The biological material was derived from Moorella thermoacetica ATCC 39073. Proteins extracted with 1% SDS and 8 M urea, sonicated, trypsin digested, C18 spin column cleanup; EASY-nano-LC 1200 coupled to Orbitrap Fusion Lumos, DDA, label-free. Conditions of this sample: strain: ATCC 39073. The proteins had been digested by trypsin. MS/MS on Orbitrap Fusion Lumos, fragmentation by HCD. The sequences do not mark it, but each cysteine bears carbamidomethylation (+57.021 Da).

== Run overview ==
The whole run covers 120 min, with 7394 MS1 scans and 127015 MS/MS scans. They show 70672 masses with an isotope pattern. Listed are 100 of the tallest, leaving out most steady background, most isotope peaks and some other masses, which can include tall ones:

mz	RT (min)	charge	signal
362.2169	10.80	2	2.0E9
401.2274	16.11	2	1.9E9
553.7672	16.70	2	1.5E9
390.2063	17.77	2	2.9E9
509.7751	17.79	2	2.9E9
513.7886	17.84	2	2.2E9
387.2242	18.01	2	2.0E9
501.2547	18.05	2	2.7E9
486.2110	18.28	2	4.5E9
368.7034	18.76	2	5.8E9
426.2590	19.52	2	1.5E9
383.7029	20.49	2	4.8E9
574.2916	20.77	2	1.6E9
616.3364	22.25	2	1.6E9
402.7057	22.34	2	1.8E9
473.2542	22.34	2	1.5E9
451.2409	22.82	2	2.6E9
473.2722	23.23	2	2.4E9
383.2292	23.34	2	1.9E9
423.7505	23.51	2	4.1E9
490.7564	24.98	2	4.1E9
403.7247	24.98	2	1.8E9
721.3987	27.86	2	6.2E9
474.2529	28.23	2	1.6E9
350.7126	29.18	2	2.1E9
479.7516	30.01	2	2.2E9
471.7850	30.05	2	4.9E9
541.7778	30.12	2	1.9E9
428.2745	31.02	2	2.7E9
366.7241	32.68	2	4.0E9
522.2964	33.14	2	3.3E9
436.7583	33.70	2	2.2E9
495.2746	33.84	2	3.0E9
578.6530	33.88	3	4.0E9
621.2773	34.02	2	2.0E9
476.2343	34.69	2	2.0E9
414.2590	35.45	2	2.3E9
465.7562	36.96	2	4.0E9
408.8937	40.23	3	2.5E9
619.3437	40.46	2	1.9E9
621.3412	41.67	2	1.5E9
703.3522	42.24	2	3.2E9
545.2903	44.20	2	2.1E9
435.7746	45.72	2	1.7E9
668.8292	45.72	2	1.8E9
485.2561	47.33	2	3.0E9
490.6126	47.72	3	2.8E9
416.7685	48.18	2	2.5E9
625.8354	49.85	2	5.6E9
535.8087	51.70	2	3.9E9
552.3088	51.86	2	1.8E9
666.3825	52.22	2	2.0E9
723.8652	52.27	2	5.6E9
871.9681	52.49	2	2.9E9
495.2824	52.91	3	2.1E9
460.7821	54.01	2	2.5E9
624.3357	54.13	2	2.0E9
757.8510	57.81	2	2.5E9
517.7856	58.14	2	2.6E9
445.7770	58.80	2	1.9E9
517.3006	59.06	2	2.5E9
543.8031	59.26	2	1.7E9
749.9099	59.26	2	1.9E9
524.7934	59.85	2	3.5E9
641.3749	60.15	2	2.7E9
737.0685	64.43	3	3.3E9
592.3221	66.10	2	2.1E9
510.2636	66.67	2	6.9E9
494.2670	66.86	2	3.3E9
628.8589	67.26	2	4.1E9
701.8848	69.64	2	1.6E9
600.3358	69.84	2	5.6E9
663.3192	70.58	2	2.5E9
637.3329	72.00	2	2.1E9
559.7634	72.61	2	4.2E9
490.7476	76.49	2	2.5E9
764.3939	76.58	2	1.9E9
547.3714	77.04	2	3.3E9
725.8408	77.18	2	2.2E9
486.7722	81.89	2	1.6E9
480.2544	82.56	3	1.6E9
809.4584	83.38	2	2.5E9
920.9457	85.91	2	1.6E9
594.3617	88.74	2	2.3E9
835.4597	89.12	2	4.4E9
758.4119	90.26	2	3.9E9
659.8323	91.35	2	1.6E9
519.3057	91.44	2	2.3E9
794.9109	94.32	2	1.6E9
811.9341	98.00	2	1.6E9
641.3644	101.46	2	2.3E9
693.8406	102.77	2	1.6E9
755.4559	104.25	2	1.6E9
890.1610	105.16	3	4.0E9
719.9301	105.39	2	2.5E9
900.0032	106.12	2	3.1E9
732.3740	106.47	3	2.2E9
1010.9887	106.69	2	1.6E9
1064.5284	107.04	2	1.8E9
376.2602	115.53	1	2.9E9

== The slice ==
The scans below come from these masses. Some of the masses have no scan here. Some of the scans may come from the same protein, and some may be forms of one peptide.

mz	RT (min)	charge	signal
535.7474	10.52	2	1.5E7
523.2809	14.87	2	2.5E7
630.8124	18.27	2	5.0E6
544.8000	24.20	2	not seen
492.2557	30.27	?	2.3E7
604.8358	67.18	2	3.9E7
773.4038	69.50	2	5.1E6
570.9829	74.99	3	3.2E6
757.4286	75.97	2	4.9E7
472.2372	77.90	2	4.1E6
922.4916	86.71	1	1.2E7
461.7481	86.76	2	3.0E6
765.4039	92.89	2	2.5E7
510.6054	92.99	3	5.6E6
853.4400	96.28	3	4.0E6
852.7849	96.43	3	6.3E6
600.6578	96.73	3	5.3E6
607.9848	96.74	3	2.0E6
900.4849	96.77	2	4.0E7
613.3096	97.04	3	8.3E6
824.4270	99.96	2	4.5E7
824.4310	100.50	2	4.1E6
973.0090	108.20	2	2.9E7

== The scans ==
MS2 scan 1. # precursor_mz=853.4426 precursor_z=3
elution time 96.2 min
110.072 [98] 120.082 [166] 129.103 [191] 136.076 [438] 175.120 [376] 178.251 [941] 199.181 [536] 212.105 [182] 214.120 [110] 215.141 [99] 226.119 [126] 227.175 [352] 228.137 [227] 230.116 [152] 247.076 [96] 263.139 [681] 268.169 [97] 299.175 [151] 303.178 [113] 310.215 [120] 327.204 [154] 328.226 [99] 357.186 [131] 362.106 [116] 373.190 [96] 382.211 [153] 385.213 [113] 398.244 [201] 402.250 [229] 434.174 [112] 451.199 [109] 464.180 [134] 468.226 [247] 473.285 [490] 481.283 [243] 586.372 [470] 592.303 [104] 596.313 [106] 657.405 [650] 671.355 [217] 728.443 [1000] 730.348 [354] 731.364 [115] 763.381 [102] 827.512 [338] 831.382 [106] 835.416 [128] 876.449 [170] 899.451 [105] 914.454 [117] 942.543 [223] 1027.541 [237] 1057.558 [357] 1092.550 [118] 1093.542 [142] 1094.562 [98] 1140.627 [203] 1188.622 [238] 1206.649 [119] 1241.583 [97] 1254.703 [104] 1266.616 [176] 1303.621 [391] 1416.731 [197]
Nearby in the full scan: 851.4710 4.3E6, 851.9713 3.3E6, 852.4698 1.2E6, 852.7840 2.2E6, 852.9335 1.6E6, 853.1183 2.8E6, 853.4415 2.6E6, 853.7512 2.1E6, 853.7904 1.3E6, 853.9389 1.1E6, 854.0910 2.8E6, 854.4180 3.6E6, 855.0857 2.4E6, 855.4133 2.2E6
Candidate: ILTQQEADKLIDMDDVAAIAVQR isolated at M+2
Conf.: high, 85%
Assignments: 175.120 [y1] | 199.181 [a2] | 212.105 [int(TQ-H2O)] | 215.141 [int(LT)] | 227.175 [b2] | 228.137 [int(VQ)] | 230.116 [int(TQ)] | 247.076 [int(DM)] | 299.175 [int(AVQ)] | 303.178 [y2] | 310.215 [b3-H2O] | 327.204 [int(AAIA)] | 328.226 [b3] | 362.106 [int(DMD)] | 385.213 [y3-NH3] | 402.250 [y3] | 473.285 [y4] | 586.372 [y5] | 657.405 [y6] | 728.443 [y7] | 827.512 [y8] | 899.451 [b8] | 942.543 [y9] | 1027.541 [b9] | 1057.558 [y10] | 1140.627 [b10] | 1188.622 [y11] | 1303.621 [y12] | 1416.731 [y13]

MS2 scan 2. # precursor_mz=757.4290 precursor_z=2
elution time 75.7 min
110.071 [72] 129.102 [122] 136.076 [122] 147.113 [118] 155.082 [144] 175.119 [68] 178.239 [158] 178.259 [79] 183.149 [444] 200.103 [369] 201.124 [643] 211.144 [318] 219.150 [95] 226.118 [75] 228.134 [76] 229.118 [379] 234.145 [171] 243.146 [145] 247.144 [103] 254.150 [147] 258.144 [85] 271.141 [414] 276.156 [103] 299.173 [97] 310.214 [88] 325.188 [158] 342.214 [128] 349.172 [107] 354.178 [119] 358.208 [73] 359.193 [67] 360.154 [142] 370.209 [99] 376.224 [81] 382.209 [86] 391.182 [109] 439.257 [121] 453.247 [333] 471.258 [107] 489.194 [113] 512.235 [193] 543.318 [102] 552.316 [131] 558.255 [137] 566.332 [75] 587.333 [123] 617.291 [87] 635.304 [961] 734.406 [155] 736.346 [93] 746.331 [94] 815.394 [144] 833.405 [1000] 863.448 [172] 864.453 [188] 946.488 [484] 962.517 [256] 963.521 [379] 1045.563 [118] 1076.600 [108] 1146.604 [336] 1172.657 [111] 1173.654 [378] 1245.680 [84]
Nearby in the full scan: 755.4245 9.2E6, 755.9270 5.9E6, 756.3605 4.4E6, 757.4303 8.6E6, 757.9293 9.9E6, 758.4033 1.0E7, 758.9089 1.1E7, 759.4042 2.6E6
Candidate: DILPIVEGTTVQTK
Conf.: very high, 99%
Assignments: 129.102 [y1-H2O] | 147.113 [y1] | 201.124 [a2] | 229.118 [b2] | 358.208 [y3-H2O] | 359.193 [y3-NH3] | 376.224 [y3] | 439.257 [b4] | 734.406 [y7] | 863.448 [y8] | 864.453 [y8 M+1] | 962.517 [y9] | 1172.657 [y11]
Probably mixed in: GAAAVTVIPTPFDEK [z=2] - 200.103 [b3] | 271.141 [b4] | 276.156 [y2] | 370.209 [b5] | 391.182 [y3] | 471.258 [b6] | 635.304 [y5] | 833.405 [y7] | 946.488 [y8] | 1045.563 [y9] | 1146.604 [y10] | 1245.680 [y11]

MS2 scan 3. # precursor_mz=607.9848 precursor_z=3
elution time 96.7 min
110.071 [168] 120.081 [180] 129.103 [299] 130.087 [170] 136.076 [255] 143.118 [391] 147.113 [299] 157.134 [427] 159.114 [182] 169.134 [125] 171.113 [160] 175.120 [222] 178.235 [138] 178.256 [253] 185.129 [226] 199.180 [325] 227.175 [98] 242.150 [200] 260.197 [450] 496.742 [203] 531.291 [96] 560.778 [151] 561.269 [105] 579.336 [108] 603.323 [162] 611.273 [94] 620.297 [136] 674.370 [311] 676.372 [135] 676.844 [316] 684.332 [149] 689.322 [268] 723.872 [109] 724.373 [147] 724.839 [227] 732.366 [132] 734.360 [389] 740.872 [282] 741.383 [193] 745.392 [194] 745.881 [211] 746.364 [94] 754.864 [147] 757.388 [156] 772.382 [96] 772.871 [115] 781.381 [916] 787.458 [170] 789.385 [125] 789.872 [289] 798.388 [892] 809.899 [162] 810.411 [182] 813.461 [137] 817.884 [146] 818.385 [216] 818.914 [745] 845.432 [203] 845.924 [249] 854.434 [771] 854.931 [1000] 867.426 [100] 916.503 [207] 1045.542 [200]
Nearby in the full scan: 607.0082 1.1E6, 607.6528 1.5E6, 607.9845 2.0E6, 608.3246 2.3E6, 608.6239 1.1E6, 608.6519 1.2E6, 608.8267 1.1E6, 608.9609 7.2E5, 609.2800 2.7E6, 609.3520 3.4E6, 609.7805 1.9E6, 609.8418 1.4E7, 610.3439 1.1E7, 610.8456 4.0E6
Candidate: ILQDLLFEAPEVQER with a sodium ion in place of a proton (+21.982 Da) (unlocalised)
Conf.: moderate, 80%
Assignments: 120.081 [Imm-F] | 175.120 [y1] | 199.180 [a2] | 227.175 [b2] | 531.291 [y4] | 620.297 [y10^2] | 676.844 [y11^2] | 734.360 [y12^2] | 757.388 [y6] | 789.385 [y13-H2O^2] | 789.872 [y13-NH3^2] | 798.388 [y13^2] | 810.411 [y7-H2O] | 845.924 [y14-H2O^2] | 854.931 [y14^2]

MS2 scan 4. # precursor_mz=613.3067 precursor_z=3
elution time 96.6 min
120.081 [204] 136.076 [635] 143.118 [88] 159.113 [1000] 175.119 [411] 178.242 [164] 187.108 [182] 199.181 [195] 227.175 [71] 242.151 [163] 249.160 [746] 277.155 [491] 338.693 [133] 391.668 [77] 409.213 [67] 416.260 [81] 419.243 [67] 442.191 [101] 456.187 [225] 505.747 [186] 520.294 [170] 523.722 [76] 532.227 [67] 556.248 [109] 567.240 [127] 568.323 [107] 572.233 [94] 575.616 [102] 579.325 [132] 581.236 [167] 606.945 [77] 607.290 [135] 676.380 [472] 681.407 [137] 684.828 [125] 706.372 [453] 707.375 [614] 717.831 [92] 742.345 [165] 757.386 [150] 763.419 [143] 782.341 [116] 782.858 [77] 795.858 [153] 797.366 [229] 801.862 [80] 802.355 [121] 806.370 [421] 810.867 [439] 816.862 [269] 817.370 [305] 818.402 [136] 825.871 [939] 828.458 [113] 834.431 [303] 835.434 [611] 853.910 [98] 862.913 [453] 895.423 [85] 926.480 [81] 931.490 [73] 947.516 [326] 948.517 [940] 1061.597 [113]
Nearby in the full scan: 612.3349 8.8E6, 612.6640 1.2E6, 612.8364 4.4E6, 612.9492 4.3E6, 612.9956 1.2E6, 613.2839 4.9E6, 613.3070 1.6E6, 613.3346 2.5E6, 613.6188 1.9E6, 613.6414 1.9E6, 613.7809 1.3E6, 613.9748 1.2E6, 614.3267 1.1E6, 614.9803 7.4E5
Candidate: ILQDLLFEAPEVQER, carrying a calcium ion in place of two protons (+37.947 Da) at an undetermined site
Conf.: low, 40%
Assignments: 120.081 [Imm-F] | 175.119 [y1] | 199.181 [a2] | 227.175 [b2] | 684.828 [y11^2] | 742.345 [y12^2] | 757.386 [y6] | 797.366 [y13-H2O^2] | 806.370 [y13^2] | 853.910 [y14-H2O^2] | 862.913 [y14^2]

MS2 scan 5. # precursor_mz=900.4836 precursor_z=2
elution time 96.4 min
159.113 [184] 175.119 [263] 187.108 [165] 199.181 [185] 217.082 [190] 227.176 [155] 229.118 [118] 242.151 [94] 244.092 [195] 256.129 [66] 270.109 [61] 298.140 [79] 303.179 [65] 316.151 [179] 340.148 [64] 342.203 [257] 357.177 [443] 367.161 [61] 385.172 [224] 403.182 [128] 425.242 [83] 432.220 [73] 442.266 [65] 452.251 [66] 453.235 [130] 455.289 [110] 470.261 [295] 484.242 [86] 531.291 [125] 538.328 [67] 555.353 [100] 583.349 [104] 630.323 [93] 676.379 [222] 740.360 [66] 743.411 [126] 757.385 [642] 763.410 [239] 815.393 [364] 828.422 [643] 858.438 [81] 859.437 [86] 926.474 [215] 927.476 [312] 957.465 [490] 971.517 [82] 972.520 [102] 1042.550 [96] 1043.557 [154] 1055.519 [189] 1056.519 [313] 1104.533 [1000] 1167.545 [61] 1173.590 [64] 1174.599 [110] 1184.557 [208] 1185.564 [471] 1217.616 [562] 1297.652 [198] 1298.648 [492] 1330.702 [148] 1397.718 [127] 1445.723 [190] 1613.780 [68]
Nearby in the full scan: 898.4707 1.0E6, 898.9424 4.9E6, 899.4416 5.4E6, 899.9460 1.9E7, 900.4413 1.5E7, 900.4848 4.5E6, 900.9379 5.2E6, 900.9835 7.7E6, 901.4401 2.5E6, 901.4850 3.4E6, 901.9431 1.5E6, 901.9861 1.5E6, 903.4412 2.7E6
Candidate: ILQDLLFEAPEVQER
Conf.: very high, 99%
Assignments: 175.119 [y1] | 199.181 [a2] | 227.176 [b2] | 229.118 [int(DL)] | 242.151 [int(LQ)] | 244.092 [int(QD)] | 298.140 [int(EAP)] | 342.203 [int(DLL)] | 357.177 [int(LQD)] | 432.220 [y3] | 442.266 [a4] | 452.251 [b4-H2O] | 453.235 [b4-NH3] | 470.261 [b4] | 531.291 [y4] | 555.353 [a5] | 583.349 [b5] | 740.360 [y6-NH3] | 757.385 [y6] | 828.422 [y7] | 957.465 [y8] | 1104.533 [y9] | 1217.616 [y10] | 1330.702 [y11] | 1445.723 [y12]
Probably mixed in: SVSEVLEEYSPYLQR [z=2] - 187.108 [b2] | 303.179 [y2] | 403.182 [b4] | 676.379 [y5] | 763.410 [y6] | 926.474 [y7] | 1055.519 [y8] | 1184.557 [y9]

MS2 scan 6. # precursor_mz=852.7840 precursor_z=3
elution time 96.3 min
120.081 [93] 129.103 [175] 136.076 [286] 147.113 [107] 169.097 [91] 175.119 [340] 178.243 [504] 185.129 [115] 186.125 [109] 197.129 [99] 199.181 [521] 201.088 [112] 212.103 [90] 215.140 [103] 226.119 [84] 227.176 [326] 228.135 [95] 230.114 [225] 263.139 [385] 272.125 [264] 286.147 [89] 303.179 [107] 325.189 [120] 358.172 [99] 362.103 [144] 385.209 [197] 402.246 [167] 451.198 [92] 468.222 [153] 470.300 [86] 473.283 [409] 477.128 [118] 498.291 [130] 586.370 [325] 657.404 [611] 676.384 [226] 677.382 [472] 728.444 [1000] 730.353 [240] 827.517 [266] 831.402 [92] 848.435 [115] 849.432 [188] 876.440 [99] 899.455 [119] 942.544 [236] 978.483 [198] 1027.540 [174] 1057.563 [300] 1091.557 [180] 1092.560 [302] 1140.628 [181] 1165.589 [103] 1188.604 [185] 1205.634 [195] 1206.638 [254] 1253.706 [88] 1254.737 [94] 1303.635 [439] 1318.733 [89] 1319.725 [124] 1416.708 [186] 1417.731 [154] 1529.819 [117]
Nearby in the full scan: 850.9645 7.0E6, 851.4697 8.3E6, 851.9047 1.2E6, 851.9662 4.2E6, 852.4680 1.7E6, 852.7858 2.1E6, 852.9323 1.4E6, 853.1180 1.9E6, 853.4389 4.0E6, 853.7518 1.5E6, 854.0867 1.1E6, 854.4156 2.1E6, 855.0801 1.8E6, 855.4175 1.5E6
Candidate: ILTQQEADKLIDMDDVAAIAVQR
Conf.: very high, 99%
Assignments: 175.119 [y1] | 185.129 [int(AI)] | 197.129 [int(LT-H2O)] | 199.181 [a2] | 201.088 [int(EA)] | 212.103 [int(TQ-H2O)] | 215.140 [int(LT)] | 227.176 [b2] | 228.135 [int(VQ)] | 230.114 [int(TQ)] | 286.147 [y2-NH3] | 303.179 [y2] | 358.172 [int(TQQ)] | 362.103 [int(DMD)] | 402.246 [y3] | 470.300 [int(DKLI)] | 473.283 [y4] | 477.128 [int(DMDD)] | 586.370 [y5] | 657.404 [y6] | 728.444 [y7] | 827.517 [y8] | 899.455 [b8] | 942.544 [y9] | 978.483 [y18-NH3^2] | 1027.540 [b9] | 1057.563 [y10] | 1140.628 [b10] | 1165.589 [y21^2] | 1188.604 [y11] | 1253.706 [b11] | 1303.635 [y12] | 1416.708 [y13] | 1529.819 [y14]

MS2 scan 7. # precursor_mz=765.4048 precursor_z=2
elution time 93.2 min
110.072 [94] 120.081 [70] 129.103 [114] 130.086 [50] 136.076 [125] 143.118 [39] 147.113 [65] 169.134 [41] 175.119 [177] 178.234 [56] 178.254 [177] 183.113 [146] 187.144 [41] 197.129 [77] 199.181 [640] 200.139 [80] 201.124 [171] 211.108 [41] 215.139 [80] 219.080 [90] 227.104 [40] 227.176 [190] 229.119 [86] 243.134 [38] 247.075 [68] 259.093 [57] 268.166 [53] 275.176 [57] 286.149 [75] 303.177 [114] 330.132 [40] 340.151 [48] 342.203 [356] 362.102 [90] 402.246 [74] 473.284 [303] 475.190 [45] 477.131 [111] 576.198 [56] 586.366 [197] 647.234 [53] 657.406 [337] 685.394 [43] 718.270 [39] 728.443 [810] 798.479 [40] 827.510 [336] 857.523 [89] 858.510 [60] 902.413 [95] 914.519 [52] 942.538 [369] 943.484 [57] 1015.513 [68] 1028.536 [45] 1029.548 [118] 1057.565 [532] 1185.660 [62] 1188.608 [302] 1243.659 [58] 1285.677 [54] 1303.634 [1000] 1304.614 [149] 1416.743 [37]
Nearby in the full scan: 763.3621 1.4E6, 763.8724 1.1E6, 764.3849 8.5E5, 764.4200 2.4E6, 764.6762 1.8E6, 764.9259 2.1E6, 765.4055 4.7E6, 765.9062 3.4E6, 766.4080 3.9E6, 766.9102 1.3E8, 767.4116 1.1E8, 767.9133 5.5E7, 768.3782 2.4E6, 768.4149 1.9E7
Against scan 6, this peptide measures about 1026.54 Da lighter. Shared peaks include that scan's y5, y6, y7, y8, y9, y10, y11 and y12.
Candidate: LIDMDDVAAIAVQR
Conf.: very high, 99%
Assignments: 175.119 [y1] | 199.181 [a2] | 201.124 [int(ID-CO)] | 219.080 [int(DM-CO)] | 227.176 [b2] | 229.119 [int(ID)] | 247.075 [int(DM)] | 286.149 [y2-NH3] | 303.177 [y2] | 330.132 [int(DDV)] | 342.203 [b3] | 362.102 [int(DMD)] | 402.246 [y3] | 473.284 [y4] | 475.190 [int(IDMD)] | 477.131 [int(DMDD)] | 586.366 [y5] | 657.406 [y6] | 728.443 [y7] | 827.510 [y8] | 942.538 [y9] | 1057.565 [y10] | 1188.608 [y11] | 1303.634 [y12]

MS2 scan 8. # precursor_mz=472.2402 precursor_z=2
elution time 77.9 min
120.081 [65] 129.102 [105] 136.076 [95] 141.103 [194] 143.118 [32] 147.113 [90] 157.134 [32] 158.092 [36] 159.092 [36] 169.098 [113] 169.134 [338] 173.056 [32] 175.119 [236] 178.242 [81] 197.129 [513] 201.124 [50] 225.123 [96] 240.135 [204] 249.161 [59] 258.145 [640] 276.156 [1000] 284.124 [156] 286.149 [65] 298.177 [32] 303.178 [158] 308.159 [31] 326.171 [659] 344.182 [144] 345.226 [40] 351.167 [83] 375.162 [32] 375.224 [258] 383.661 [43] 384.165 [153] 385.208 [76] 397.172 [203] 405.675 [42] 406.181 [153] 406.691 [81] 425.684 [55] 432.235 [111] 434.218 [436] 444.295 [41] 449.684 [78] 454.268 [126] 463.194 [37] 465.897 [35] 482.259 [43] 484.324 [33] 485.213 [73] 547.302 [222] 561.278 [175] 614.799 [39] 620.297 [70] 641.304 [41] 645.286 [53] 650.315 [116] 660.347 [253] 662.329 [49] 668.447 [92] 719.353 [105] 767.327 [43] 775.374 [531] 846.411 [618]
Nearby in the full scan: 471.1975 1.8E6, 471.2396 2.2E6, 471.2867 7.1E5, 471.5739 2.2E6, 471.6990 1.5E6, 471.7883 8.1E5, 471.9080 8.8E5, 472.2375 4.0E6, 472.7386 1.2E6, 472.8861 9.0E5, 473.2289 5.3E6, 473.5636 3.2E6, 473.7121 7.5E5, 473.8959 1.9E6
Candidate: [Gln->pyro-Glu]-QLGDIMQR
Conf.: high, 90%
Assignments: 158.092 [y1-NH3] | 175.119 [y1] | 197.129 [a2] | 225.123 [b2] | 286.149 [y2-NH3] | 303.178 [y2] | 397.172 [b4] | 434.218 [y3] | 547.302 [y4] | 662.329 [y5] | 719.353 [y6]

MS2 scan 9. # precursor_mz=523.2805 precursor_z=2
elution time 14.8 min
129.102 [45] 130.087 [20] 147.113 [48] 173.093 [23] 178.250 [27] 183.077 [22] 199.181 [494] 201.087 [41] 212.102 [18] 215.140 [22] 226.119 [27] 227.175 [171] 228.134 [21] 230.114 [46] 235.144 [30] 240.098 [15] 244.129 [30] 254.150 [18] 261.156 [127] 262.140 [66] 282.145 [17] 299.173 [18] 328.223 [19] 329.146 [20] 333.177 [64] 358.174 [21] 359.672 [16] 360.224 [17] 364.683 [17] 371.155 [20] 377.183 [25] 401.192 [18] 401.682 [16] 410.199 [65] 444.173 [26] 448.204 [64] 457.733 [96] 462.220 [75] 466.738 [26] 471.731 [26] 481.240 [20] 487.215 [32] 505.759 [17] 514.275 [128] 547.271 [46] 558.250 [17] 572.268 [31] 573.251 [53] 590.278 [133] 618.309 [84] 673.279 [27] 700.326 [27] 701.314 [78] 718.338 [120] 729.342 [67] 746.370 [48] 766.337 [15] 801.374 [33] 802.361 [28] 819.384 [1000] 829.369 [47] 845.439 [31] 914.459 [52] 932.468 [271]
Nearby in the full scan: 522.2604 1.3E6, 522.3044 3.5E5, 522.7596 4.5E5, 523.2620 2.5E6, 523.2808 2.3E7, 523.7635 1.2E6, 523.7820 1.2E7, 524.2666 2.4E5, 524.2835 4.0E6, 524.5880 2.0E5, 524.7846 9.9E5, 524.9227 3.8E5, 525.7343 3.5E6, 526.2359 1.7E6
Candidate: ILTQQEADK
Conf.: very high, 99%
Assignments: 129.102 [y1-H2O] | 130.087 [y1-NH3] | 147.113 [y1] | 199.181 [a2] | 212.102 [int(TQ-H2O)] | 215.140 [int(LT)] | 227.175 [b2] | 230.114 [int(TQ)] | 244.129 [y2-H2O] | 262.140 [y2] | 328.223 [b3] | 329.146 [int(QEA)] | 333.177 [y3] | 358.174 [int(TQQ)] | 359.672 [y6^2] | 401.192 [y7-H2O^2] | 401.682 [y7-NH3^2] | 410.199 [y7^2] | 444.173 [int(QEAD)] | 457.733 [y8-H2O^2] | 462.220 [y4] | 466.738 [y8^2] | 487.215 [int(TQQE)] | 514.275 [p-H2O^2] | 572.268 [y5-H2O] | 573.251 [y5-NH3] | 590.278 [y5] | 700.326 [y6-H2O] | 701.314 [y6-NH3] | 718.338 [y6] | 801.374 [y7-H2O] | 802.361 [y7-NH3] | 819.384 [y7] | 914.459 [y8-H2O] | 932.468 [y8]
Probably mixed in: EAVQAVGEDK [z=2] - 201.087 [b2] | 448.204 [y4] | 547.271 [y5] | 618.309 [y6] | 746.370 [y7] | 845.439 [y8]

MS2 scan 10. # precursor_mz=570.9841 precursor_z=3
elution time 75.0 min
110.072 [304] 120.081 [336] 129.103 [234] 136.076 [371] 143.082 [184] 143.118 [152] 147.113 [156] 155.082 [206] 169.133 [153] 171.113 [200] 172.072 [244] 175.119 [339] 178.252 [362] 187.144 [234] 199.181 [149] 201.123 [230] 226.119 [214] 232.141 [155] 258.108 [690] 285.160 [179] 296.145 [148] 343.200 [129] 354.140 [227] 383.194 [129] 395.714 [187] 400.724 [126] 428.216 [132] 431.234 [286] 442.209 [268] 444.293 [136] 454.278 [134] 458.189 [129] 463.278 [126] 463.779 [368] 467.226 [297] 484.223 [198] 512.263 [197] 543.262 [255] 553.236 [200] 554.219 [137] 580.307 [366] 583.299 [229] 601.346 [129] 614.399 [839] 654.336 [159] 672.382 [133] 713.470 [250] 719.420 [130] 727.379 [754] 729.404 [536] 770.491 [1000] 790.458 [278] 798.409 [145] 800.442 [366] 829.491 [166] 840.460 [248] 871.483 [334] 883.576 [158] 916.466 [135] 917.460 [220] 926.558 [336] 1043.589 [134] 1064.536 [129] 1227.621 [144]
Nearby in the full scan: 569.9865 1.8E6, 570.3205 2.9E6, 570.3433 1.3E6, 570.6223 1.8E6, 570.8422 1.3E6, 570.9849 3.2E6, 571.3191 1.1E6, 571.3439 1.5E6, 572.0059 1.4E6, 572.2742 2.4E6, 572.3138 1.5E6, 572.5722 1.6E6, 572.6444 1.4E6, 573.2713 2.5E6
Candidate: TDHILFIAAGAFHVAK
Conf.: very high, 99%
Assignments: 110.072 [Imm-H] | 120.081 [Imm-F] | 129.103 [y1-H2O] | 147.113 [y1] | 201.123 [y2-NH3] | 354.140 [b3] | 400.724 [y8^2] | 454.278 [y4] | 467.226 [b4] | 580.307 [b5] | 601.346 [y5] | 672.382 [y6] | 727.379 [b6] | 729.404 [y7] | 800.442 [y8] | 840.460 [b7] | 871.483 [y9]

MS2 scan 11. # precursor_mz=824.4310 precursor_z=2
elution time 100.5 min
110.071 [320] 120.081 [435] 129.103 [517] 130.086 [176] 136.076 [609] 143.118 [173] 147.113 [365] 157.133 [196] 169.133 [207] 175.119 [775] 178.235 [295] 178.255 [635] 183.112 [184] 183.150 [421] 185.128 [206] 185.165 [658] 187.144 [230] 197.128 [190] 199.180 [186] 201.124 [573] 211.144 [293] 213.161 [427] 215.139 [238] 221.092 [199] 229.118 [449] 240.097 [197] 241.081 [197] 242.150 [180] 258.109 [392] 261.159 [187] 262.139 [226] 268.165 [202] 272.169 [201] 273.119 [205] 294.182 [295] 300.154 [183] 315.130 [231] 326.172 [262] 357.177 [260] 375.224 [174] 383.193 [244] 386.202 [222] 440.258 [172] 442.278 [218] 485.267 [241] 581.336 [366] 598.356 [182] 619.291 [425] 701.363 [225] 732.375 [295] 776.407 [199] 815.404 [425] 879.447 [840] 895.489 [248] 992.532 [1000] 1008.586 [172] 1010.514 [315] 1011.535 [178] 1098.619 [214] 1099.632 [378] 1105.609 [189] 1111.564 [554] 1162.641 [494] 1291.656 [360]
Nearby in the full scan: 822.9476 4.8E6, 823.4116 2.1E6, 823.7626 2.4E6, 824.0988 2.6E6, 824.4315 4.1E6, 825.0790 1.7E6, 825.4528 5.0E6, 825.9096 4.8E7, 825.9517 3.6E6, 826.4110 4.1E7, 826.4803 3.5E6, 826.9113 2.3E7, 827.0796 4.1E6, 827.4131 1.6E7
Candidate: VEQEGIIFLDEIDK
Conf.: very high, 99%
Assignments: 120.081 [Imm-F] | 129.103 [y1-H2O] | 130.086 [y1-NH3] | 147.113 [y1] | 201.124 [a2] | 229.118 [b2] | 262.139 [y2] | 300.154 [int(EGI)] | 315.130 [int(QEG)] | 357.177 [b3] | 375.224 [y3] | 619.291 [y5] | 701.363 [y12-H2O^2] | 732.375 [y6] | 879.447 [y7] | 992.532 [y8] | 1011.535 [b9-H2O] | 1105.609 [y9] | 1162.641 [y10]

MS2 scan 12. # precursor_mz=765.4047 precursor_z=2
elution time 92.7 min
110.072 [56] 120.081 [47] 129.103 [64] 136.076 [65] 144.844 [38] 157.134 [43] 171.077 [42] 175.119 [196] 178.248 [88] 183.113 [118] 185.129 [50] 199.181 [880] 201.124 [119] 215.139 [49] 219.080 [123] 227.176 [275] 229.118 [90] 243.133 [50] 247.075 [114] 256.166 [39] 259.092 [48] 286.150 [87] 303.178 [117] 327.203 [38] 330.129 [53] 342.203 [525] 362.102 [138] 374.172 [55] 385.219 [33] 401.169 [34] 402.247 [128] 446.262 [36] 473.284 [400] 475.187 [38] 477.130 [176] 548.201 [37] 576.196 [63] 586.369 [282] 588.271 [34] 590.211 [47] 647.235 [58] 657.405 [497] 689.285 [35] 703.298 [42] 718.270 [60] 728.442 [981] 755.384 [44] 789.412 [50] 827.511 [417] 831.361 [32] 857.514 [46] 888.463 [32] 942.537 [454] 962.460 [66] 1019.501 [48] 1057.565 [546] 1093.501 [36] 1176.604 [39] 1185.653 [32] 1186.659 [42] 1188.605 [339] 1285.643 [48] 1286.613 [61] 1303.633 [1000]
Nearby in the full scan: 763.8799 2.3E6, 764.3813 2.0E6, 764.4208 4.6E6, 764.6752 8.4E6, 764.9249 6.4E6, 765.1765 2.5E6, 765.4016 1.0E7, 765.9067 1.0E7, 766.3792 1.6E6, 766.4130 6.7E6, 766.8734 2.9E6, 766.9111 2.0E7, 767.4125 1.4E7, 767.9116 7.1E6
Same precursor as scan 7. Recurring here: that scan's y5, y6, y7, y8, y9, y10, y11 and y12.
Candidate: LIDMDDVAAIAVQR
Conf.: very high, 99%
Assignments: 157.134 [int(AI-CO)] | 175.119 [y1] | 185.129 [int(AI)] | 199.181 [a2] | 201.124 [int(ID-CO)] | 219.080 [int(DM-CO)] | 227.176 [b2] | 229.118 [int(ID)] | 247.075 [int(DM)] | 256.166 [int(AAI)] | 286.150 [y2-NH3] | 303.178 [y2] | 327.203 [int(AAIA)] | 330.129 [int(DDV)] | 342.203 [b3] | 362.102 [int(DMD)] | 385.219 [y3-NH3] | 401.169 [int(DDVA)] | 402.247 [y3] | 473.284 [y4] | 475.187 [int(IDMD)] | 477.130 [int(DMDD)] | 586.369 [y5] | 588.271 [b5] | 657.405 [y6] | 703.298 [b6] | 728.442 [y7] | 827.511 [y8] | 942.537 [y9] | 1057.565 [y10] | 1188.605 [y11] | 1286.613 [y12-NH3] | 1303.633 [y12]

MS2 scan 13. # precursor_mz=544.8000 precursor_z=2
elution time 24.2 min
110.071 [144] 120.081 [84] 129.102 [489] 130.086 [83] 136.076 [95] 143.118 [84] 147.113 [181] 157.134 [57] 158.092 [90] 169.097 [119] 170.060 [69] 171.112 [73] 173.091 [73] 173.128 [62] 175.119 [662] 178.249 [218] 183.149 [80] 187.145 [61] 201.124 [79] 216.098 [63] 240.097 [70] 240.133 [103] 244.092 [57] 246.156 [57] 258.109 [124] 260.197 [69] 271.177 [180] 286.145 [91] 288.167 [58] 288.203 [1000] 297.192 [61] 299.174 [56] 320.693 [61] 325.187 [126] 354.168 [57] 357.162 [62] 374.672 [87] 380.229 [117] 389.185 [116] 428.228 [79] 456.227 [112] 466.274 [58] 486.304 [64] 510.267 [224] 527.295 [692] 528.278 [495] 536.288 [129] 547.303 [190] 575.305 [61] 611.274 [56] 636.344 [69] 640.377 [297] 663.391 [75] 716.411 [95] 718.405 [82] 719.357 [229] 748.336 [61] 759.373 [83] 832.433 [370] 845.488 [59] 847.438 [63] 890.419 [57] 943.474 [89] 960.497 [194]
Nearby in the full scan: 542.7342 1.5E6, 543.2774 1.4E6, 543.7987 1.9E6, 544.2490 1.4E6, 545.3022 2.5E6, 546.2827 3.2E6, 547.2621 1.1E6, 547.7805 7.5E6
Compared with scan 8, this peptide measures about 145.12 Da heavier. Recurring here: that scan's y1, y4 and y6.
Candidate: KQLGDIMQR
Conf.: high, 95%
Assignments: 158.092 [y1-NH3] | 175.119 [y1] | 240.133 [b2-NH3] | 299.174 [int(QLG)] | 536.288 [p-NH3^2] | 547.303 [y4] | 719.357 [y6] | 832.433 [y7] | 943.474 [y8-NH3] | 960.497 [y8]

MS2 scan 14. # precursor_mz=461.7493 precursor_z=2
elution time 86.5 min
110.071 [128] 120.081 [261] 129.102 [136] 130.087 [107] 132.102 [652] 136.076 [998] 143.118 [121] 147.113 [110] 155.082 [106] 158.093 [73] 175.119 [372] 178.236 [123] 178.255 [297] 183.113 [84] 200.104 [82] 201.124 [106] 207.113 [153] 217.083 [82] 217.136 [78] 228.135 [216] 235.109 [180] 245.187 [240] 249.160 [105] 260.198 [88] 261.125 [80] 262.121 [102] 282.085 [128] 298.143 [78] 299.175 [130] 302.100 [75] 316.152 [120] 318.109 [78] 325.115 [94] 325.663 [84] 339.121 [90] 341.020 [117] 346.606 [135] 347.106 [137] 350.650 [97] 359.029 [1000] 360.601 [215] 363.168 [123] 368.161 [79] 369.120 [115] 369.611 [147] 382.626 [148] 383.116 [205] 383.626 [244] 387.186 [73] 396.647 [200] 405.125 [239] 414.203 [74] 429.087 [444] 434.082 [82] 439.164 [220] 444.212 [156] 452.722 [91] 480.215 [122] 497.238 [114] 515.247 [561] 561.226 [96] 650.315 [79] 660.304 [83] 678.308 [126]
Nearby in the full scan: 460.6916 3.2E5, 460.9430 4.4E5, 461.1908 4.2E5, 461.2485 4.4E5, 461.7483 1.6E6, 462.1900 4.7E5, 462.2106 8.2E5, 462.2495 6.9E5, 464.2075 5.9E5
Candidate: TDVQAYIL
Conf.: very high, 99%
Assignments: 132.102 [y1] | 136.076 [Imm-Y] | 217.083 [b2] | 245.187 [y2] | 298.143 [b3-H2O] | 299.175 [int(VQA)] | 316.152 [b3] | 363.168 [int(QAY)] | 414.203 [int(DVQA)] | 444.212 [b4] | 497.238 [b5-H2O] | 515.247 [b5] | 650.315 [a6] | 660.304 [b6-H2O] | 678.308 [b6]

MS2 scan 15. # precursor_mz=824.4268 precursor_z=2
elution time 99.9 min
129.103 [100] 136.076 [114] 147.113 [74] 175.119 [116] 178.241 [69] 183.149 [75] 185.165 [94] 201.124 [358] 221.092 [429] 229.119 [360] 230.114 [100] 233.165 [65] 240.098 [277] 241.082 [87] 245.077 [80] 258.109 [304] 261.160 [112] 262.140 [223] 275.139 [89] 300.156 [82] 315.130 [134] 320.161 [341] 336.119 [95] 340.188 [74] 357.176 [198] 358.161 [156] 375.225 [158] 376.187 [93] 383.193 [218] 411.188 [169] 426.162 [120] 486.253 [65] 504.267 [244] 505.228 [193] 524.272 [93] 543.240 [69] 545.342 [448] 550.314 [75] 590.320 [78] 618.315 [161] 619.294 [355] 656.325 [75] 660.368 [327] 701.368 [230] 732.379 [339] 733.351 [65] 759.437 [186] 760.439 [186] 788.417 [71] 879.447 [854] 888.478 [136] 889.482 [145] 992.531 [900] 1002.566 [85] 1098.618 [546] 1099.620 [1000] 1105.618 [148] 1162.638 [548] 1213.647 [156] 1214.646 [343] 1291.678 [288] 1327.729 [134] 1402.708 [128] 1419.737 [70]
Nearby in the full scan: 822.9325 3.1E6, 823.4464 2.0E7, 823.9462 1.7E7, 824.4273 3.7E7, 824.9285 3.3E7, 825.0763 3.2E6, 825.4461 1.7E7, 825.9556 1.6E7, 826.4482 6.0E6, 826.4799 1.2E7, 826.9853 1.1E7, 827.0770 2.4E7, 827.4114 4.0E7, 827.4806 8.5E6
The same precursor as scan 11. The peaks in common include scan 11's y2, y3, y5, y6, y7, y8, y9 and y10.
Candidate: VEQEGIIFLDEIDK
Conf.: very high, 99%
Assignments: 129.103 [y1-H2O] | 147.113 [y1] | 201.124 [a2] | 229.119 [b2] | 230.114 [int(EQ-CO)] | 233.165 [int(IF-CO)] | 240.098 [int(EQ-H2O)] | 245.077 [int(DE)] | 258.109 [int(EQ)] | 261.160 [int(IF)] | 262.140 [y2] | 300.156 [int(EGI)] | 315.130 [int(QEG)] | 357.176 [b3] | 358.161 [int(LDE)] | 375.225 [y3] | 376.187 [int(FLD)] | 486.253 [y4-H2O] | 504.267 [y4] | 505.228 [int(FLDE)] | 543.240 [b5] | 619.294 [y5] | 656.325 [b6] | 701.368 [y12-H2O^2] | 732.379 [y6] | 879.447 [y7] | 992.531 [y8] | 1105.618 [y9] | 1162.638 [y10] | 1291.678 [y11] | 1402.708 [y12-NH3] | 1419.737 [y12]

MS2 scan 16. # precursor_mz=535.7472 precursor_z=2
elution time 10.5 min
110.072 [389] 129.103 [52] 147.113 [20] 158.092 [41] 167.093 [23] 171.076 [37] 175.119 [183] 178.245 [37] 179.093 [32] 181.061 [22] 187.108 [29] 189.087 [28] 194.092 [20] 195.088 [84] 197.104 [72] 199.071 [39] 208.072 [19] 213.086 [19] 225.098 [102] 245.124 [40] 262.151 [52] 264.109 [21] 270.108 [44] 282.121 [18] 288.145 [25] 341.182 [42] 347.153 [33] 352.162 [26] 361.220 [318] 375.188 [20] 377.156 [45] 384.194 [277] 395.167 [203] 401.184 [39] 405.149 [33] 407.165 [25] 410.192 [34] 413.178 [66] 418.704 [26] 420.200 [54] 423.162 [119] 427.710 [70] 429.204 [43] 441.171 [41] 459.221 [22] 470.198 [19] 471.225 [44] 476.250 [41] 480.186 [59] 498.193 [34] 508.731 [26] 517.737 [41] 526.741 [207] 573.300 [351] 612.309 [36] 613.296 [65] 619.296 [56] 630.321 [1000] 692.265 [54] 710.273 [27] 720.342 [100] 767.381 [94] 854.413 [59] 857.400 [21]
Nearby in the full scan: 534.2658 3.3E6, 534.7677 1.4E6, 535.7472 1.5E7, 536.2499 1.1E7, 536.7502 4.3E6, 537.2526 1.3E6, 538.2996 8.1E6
Candidate: ESSHGPDVSR
Conf.: very high, 99%
Assignments: 110.072 [Imm-H] | 158.092 [y1-NH3] | 167.093 [int(HG-CO)] | 175.119 [y1] | 187.108 [int(VS)] | 189.087 [a2] | 195.088 [int(HG)] | 197.104 [int(SH-CO)] | 199.071 [b2-H2O] | 213.086 [int(PD)] | 225.098 [int(SH)] | 245.124 [y2-NH3] | 262.151 [y2] | 264.109 [int(SHG-H2O)] | 270.108 [int(GPD)] | 282.121 [int(SHG)] | 361.220 [y3] | 375.188 [y7-H2O^2] | 384.194 [y7^2] | 407.165 [int(HGPD)] | 413.178 [a4] | 418.704 [y8-H2O^2] | 423.162 [b4-H2O] | 427.710 [y8^2] | 441.171 [b4] | 459.221 [y4-NH3] | 470.198 [a5] | 471.225 [y9^2] | 476.250 [y4] | 480.186 [b5-H2O] | 498.193 [b5] | 526.741 [p-H2O^2] | 573.300 [y5] | 612.309 [y6-H2O] | 613.296 [y6-NH3] | 630.321 [y6] | 692.265 [b7-H2O] | 710.273 [b7] | 767.381 [y7] | 854.413 [y8]

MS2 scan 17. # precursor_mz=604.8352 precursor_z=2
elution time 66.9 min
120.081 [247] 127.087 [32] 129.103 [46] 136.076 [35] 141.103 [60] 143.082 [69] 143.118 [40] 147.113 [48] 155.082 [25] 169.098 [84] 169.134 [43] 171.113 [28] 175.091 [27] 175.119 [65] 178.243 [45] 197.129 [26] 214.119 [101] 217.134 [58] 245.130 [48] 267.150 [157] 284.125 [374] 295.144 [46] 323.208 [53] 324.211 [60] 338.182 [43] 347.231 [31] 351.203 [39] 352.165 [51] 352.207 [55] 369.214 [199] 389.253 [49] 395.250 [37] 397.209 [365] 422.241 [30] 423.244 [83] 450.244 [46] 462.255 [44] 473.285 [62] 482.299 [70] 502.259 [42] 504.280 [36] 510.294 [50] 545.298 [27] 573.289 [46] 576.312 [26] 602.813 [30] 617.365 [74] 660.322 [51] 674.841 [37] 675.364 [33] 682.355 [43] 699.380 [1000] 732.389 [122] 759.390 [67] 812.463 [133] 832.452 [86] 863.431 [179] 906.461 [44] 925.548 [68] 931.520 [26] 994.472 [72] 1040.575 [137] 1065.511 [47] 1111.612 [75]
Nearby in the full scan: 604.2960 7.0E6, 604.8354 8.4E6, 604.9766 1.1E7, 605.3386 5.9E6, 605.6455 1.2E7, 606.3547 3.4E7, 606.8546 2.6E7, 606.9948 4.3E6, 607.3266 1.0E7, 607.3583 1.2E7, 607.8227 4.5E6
Candidate: PADLIPELQGR
Conf.: very high, 99%
Assignments: 141.103 [a2] | 169.098 [b2] | 175.119 [y1] | 284.125 [b3] | 369.214 [a4] | 397.209 [b4] | 473.285 [y4] | 482.299 [a5] | 510.294 [b5] | 682.355 [y6-NH3] | 699.380 [y6] | 812.463 [y7] | 925.548 [y8] | 1040.575 [y9] | 1111.612 [y10]

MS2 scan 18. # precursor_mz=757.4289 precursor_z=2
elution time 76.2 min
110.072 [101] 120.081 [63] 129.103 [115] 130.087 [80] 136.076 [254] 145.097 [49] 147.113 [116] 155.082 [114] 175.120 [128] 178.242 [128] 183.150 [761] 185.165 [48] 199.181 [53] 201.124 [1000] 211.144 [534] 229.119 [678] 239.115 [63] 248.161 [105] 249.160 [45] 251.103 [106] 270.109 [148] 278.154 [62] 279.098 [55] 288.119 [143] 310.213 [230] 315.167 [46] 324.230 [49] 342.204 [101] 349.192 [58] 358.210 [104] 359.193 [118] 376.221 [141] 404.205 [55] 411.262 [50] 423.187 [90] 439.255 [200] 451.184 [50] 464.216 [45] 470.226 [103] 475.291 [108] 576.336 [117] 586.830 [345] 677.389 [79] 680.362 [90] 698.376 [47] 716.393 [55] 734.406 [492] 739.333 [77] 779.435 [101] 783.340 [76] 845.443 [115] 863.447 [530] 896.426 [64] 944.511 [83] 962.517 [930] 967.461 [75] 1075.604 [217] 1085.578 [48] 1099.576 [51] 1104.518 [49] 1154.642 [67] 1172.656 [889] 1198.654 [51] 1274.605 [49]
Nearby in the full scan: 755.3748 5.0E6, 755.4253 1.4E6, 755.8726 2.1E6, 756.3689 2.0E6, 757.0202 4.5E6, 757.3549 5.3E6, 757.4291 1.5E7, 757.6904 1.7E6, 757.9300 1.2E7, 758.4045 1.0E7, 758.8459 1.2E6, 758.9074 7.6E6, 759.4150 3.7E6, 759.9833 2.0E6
Same precursor as scan 2. Recurring here: scan 2's b2, b4, y1, y3, y7, y8, y9 and y11.
Candidate: DILPIVEGTTVQTK
Conf.: very high, 99%
Assignments: 129.103 [y1-H2O] | 130.087 [y1-NH3] | 147.113 [y1] | 183.150 [int(LP-CO)] | 201.124 [a2] | 211.144 [int(LP)] | 229.119 [b2] | 248.161 [y2] | 270.109 [int(EGT-H2O)] | 288.119 [int(EGT)] | 310.213 [int(PIV)] | 324.230 [int(ILP)] | 342.204 [b3] | 358.210 [y3-H2O] | 359.193 [y3-NH3] | 376.221 [y3] | 411.262 [a4] | 439.255 [b4] | 475.291 [y4] | 576.336 [y5] | 586.830 [y11^2] | 677.389 [y6] | 716.393 [y7-H2O] | 734.406 [y7] | 845.443 [y8-H2O] | 863.447 [y8] | 944.511 [y9-H2O] | 962.517 [y9] | 1075.604 [y10] | 1154.642 [y11-H2O] | 1172.656 [y11]

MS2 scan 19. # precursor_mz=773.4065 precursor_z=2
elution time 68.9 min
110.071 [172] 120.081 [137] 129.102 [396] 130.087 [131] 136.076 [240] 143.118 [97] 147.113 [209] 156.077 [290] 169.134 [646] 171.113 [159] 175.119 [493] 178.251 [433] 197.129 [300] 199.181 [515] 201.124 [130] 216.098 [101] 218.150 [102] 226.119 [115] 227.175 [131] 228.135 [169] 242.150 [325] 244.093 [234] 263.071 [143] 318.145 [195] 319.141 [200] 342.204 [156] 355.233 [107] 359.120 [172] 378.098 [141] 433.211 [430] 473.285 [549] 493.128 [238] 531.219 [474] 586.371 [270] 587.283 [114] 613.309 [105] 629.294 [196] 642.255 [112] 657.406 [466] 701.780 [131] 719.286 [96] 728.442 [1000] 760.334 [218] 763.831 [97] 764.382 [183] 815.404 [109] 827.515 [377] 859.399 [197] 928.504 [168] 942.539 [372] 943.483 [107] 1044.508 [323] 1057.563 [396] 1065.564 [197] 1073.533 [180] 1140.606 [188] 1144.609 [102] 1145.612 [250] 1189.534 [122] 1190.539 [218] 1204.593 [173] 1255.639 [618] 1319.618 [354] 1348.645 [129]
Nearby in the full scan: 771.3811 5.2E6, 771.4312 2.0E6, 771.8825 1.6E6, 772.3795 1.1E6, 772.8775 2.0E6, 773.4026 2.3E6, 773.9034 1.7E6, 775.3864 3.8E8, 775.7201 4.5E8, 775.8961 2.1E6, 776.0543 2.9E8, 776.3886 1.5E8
Relative to scan 7, this peptide measures about 16.00 Da heavier. Recurring here: that scan's y1, y4, y5, y6, y7, y8, y9 and y10. Shifted by that mass: that scan's y11 to 1204.593, y12 to 1319.618.
Candidate: LIDM[Oxidation]DDVAAIAVQR
Conf.: high, 90%
Assignments: 175.119 [y1] | 199.181 [a2] | 227.175 [b2] | 242.150 [int(VAA)] | 342.204 [b3] | 355.233 [int(VAAI)] | 378.098 [int(DM[Oxidation]D)] | 473.285 [y4] | 493.128 [int(DM[Oxidation]DD)] | 586.371 [y5] | 657.406 [y6] | 719.286 [b6] | 728.442 [y7] | 764.382 [p-H2O^2] | 827.515 [y8] | 942.539 [y9] | 1057.563 [y10] | 1073.533 [b10] | 1140.606 [y11-CH4SO] | 1204.593 [y11] | 1255.639 [y12-CH4SO] | 1319.618 [y12]

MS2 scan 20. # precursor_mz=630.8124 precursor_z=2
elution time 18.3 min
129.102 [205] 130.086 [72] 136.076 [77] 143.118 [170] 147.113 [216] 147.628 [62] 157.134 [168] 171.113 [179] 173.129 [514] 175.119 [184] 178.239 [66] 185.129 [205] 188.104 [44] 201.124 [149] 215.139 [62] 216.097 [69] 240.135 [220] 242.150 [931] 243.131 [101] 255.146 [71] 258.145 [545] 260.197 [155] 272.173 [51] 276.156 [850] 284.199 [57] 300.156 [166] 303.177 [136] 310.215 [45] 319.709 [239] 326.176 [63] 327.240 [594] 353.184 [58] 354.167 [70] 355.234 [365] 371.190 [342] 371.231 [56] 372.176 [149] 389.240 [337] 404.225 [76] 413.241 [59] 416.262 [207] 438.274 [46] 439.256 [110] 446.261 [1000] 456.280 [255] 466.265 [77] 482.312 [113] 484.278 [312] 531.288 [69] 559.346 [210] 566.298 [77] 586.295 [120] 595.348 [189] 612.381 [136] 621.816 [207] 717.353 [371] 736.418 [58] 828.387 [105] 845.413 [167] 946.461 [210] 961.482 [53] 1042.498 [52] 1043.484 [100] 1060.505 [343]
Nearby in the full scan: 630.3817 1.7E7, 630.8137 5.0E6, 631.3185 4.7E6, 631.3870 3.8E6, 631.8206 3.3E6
Candidate: TVNTQGEDIGAR
Conf.: very high, 99%
Assignments: 173.129 [a2] | 175.119 [y1] | 201.124 [b2] | 242.150 [int(IGA)] | 303.177 [y3] | 416.262 [y4] | 531.288 [y5] | 717.353 [y7] | 828.387 [y8-NH3] | 845.413 [y8] | 946.461 [y9] | 1042.498 [y10-H2O] | 1043.484 [y10-NH3] | 1060.505 [y10]

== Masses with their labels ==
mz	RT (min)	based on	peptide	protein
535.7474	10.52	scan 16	ESSHGPDVSR	hslU
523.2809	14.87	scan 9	ILTQQEADK	hslU
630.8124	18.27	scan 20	TVNTQGEDIGAR	hslU
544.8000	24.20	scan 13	KQLGDIMQR	hslU
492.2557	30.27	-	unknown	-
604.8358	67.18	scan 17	PADLIPELQGR	hslU
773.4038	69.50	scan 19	LIDM[Oxidation]DDVAAIAVQR	hslU
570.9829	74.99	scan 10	TDHILFIAAGAFHVAK	hslU
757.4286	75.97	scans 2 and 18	DILPIVEGTTVQTK	hslU
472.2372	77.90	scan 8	[Gln->pyro-Glu]-QLGDIMQR	hslU
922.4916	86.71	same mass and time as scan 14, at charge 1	TDVQAYIL	hslU
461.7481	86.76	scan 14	TDVQAYIL	hslU
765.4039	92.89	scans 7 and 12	LIDMDDVAAIAVQR	hslU
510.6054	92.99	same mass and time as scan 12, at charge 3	LIDMDDVAAIAVQR	hslU
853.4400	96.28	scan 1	ILTQQEADKLIDMDDVAAIAVQR isolated at M+2	hslU
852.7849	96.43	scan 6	ILTQQEADKLIDMDDVAAIAVQR	hslU
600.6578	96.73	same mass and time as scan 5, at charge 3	ILQDLLFEAPEVQER	hslU
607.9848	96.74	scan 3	ILQDLLFEAPEVQER + a sodium ion in place of a proton (+21.982 Da) (site open) (uncertain)	hslU, if the peptide is right
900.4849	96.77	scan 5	ILQDLLFEAPEVQER	hslU
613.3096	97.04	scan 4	ILQDLLFEAPEVQER plus a calcium ion in place of two protons (+37.947 Da), site not determined (only a guess)	hslU, if the peptide is right
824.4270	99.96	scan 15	VEQEGIIFLDEIDK	hslU
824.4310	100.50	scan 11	VEQEGIIFLDEIDK	hslU
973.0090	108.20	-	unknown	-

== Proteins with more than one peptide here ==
- Scans 1, 2, 5, 6, 7, 8, 9, 10, 11, 12, 13, 14, 15, 16, 17, 18, 19 and 20: 13 peptides of ATP-dependent protease ATPase subunit HslU (hslU, Q2RJP5). These scans cover residues 242-278, 283-292, 298-311, 317-343, 400-411, 420-434 and 445-461 of its 461 residues. Scans 3 and 4 may belong here too.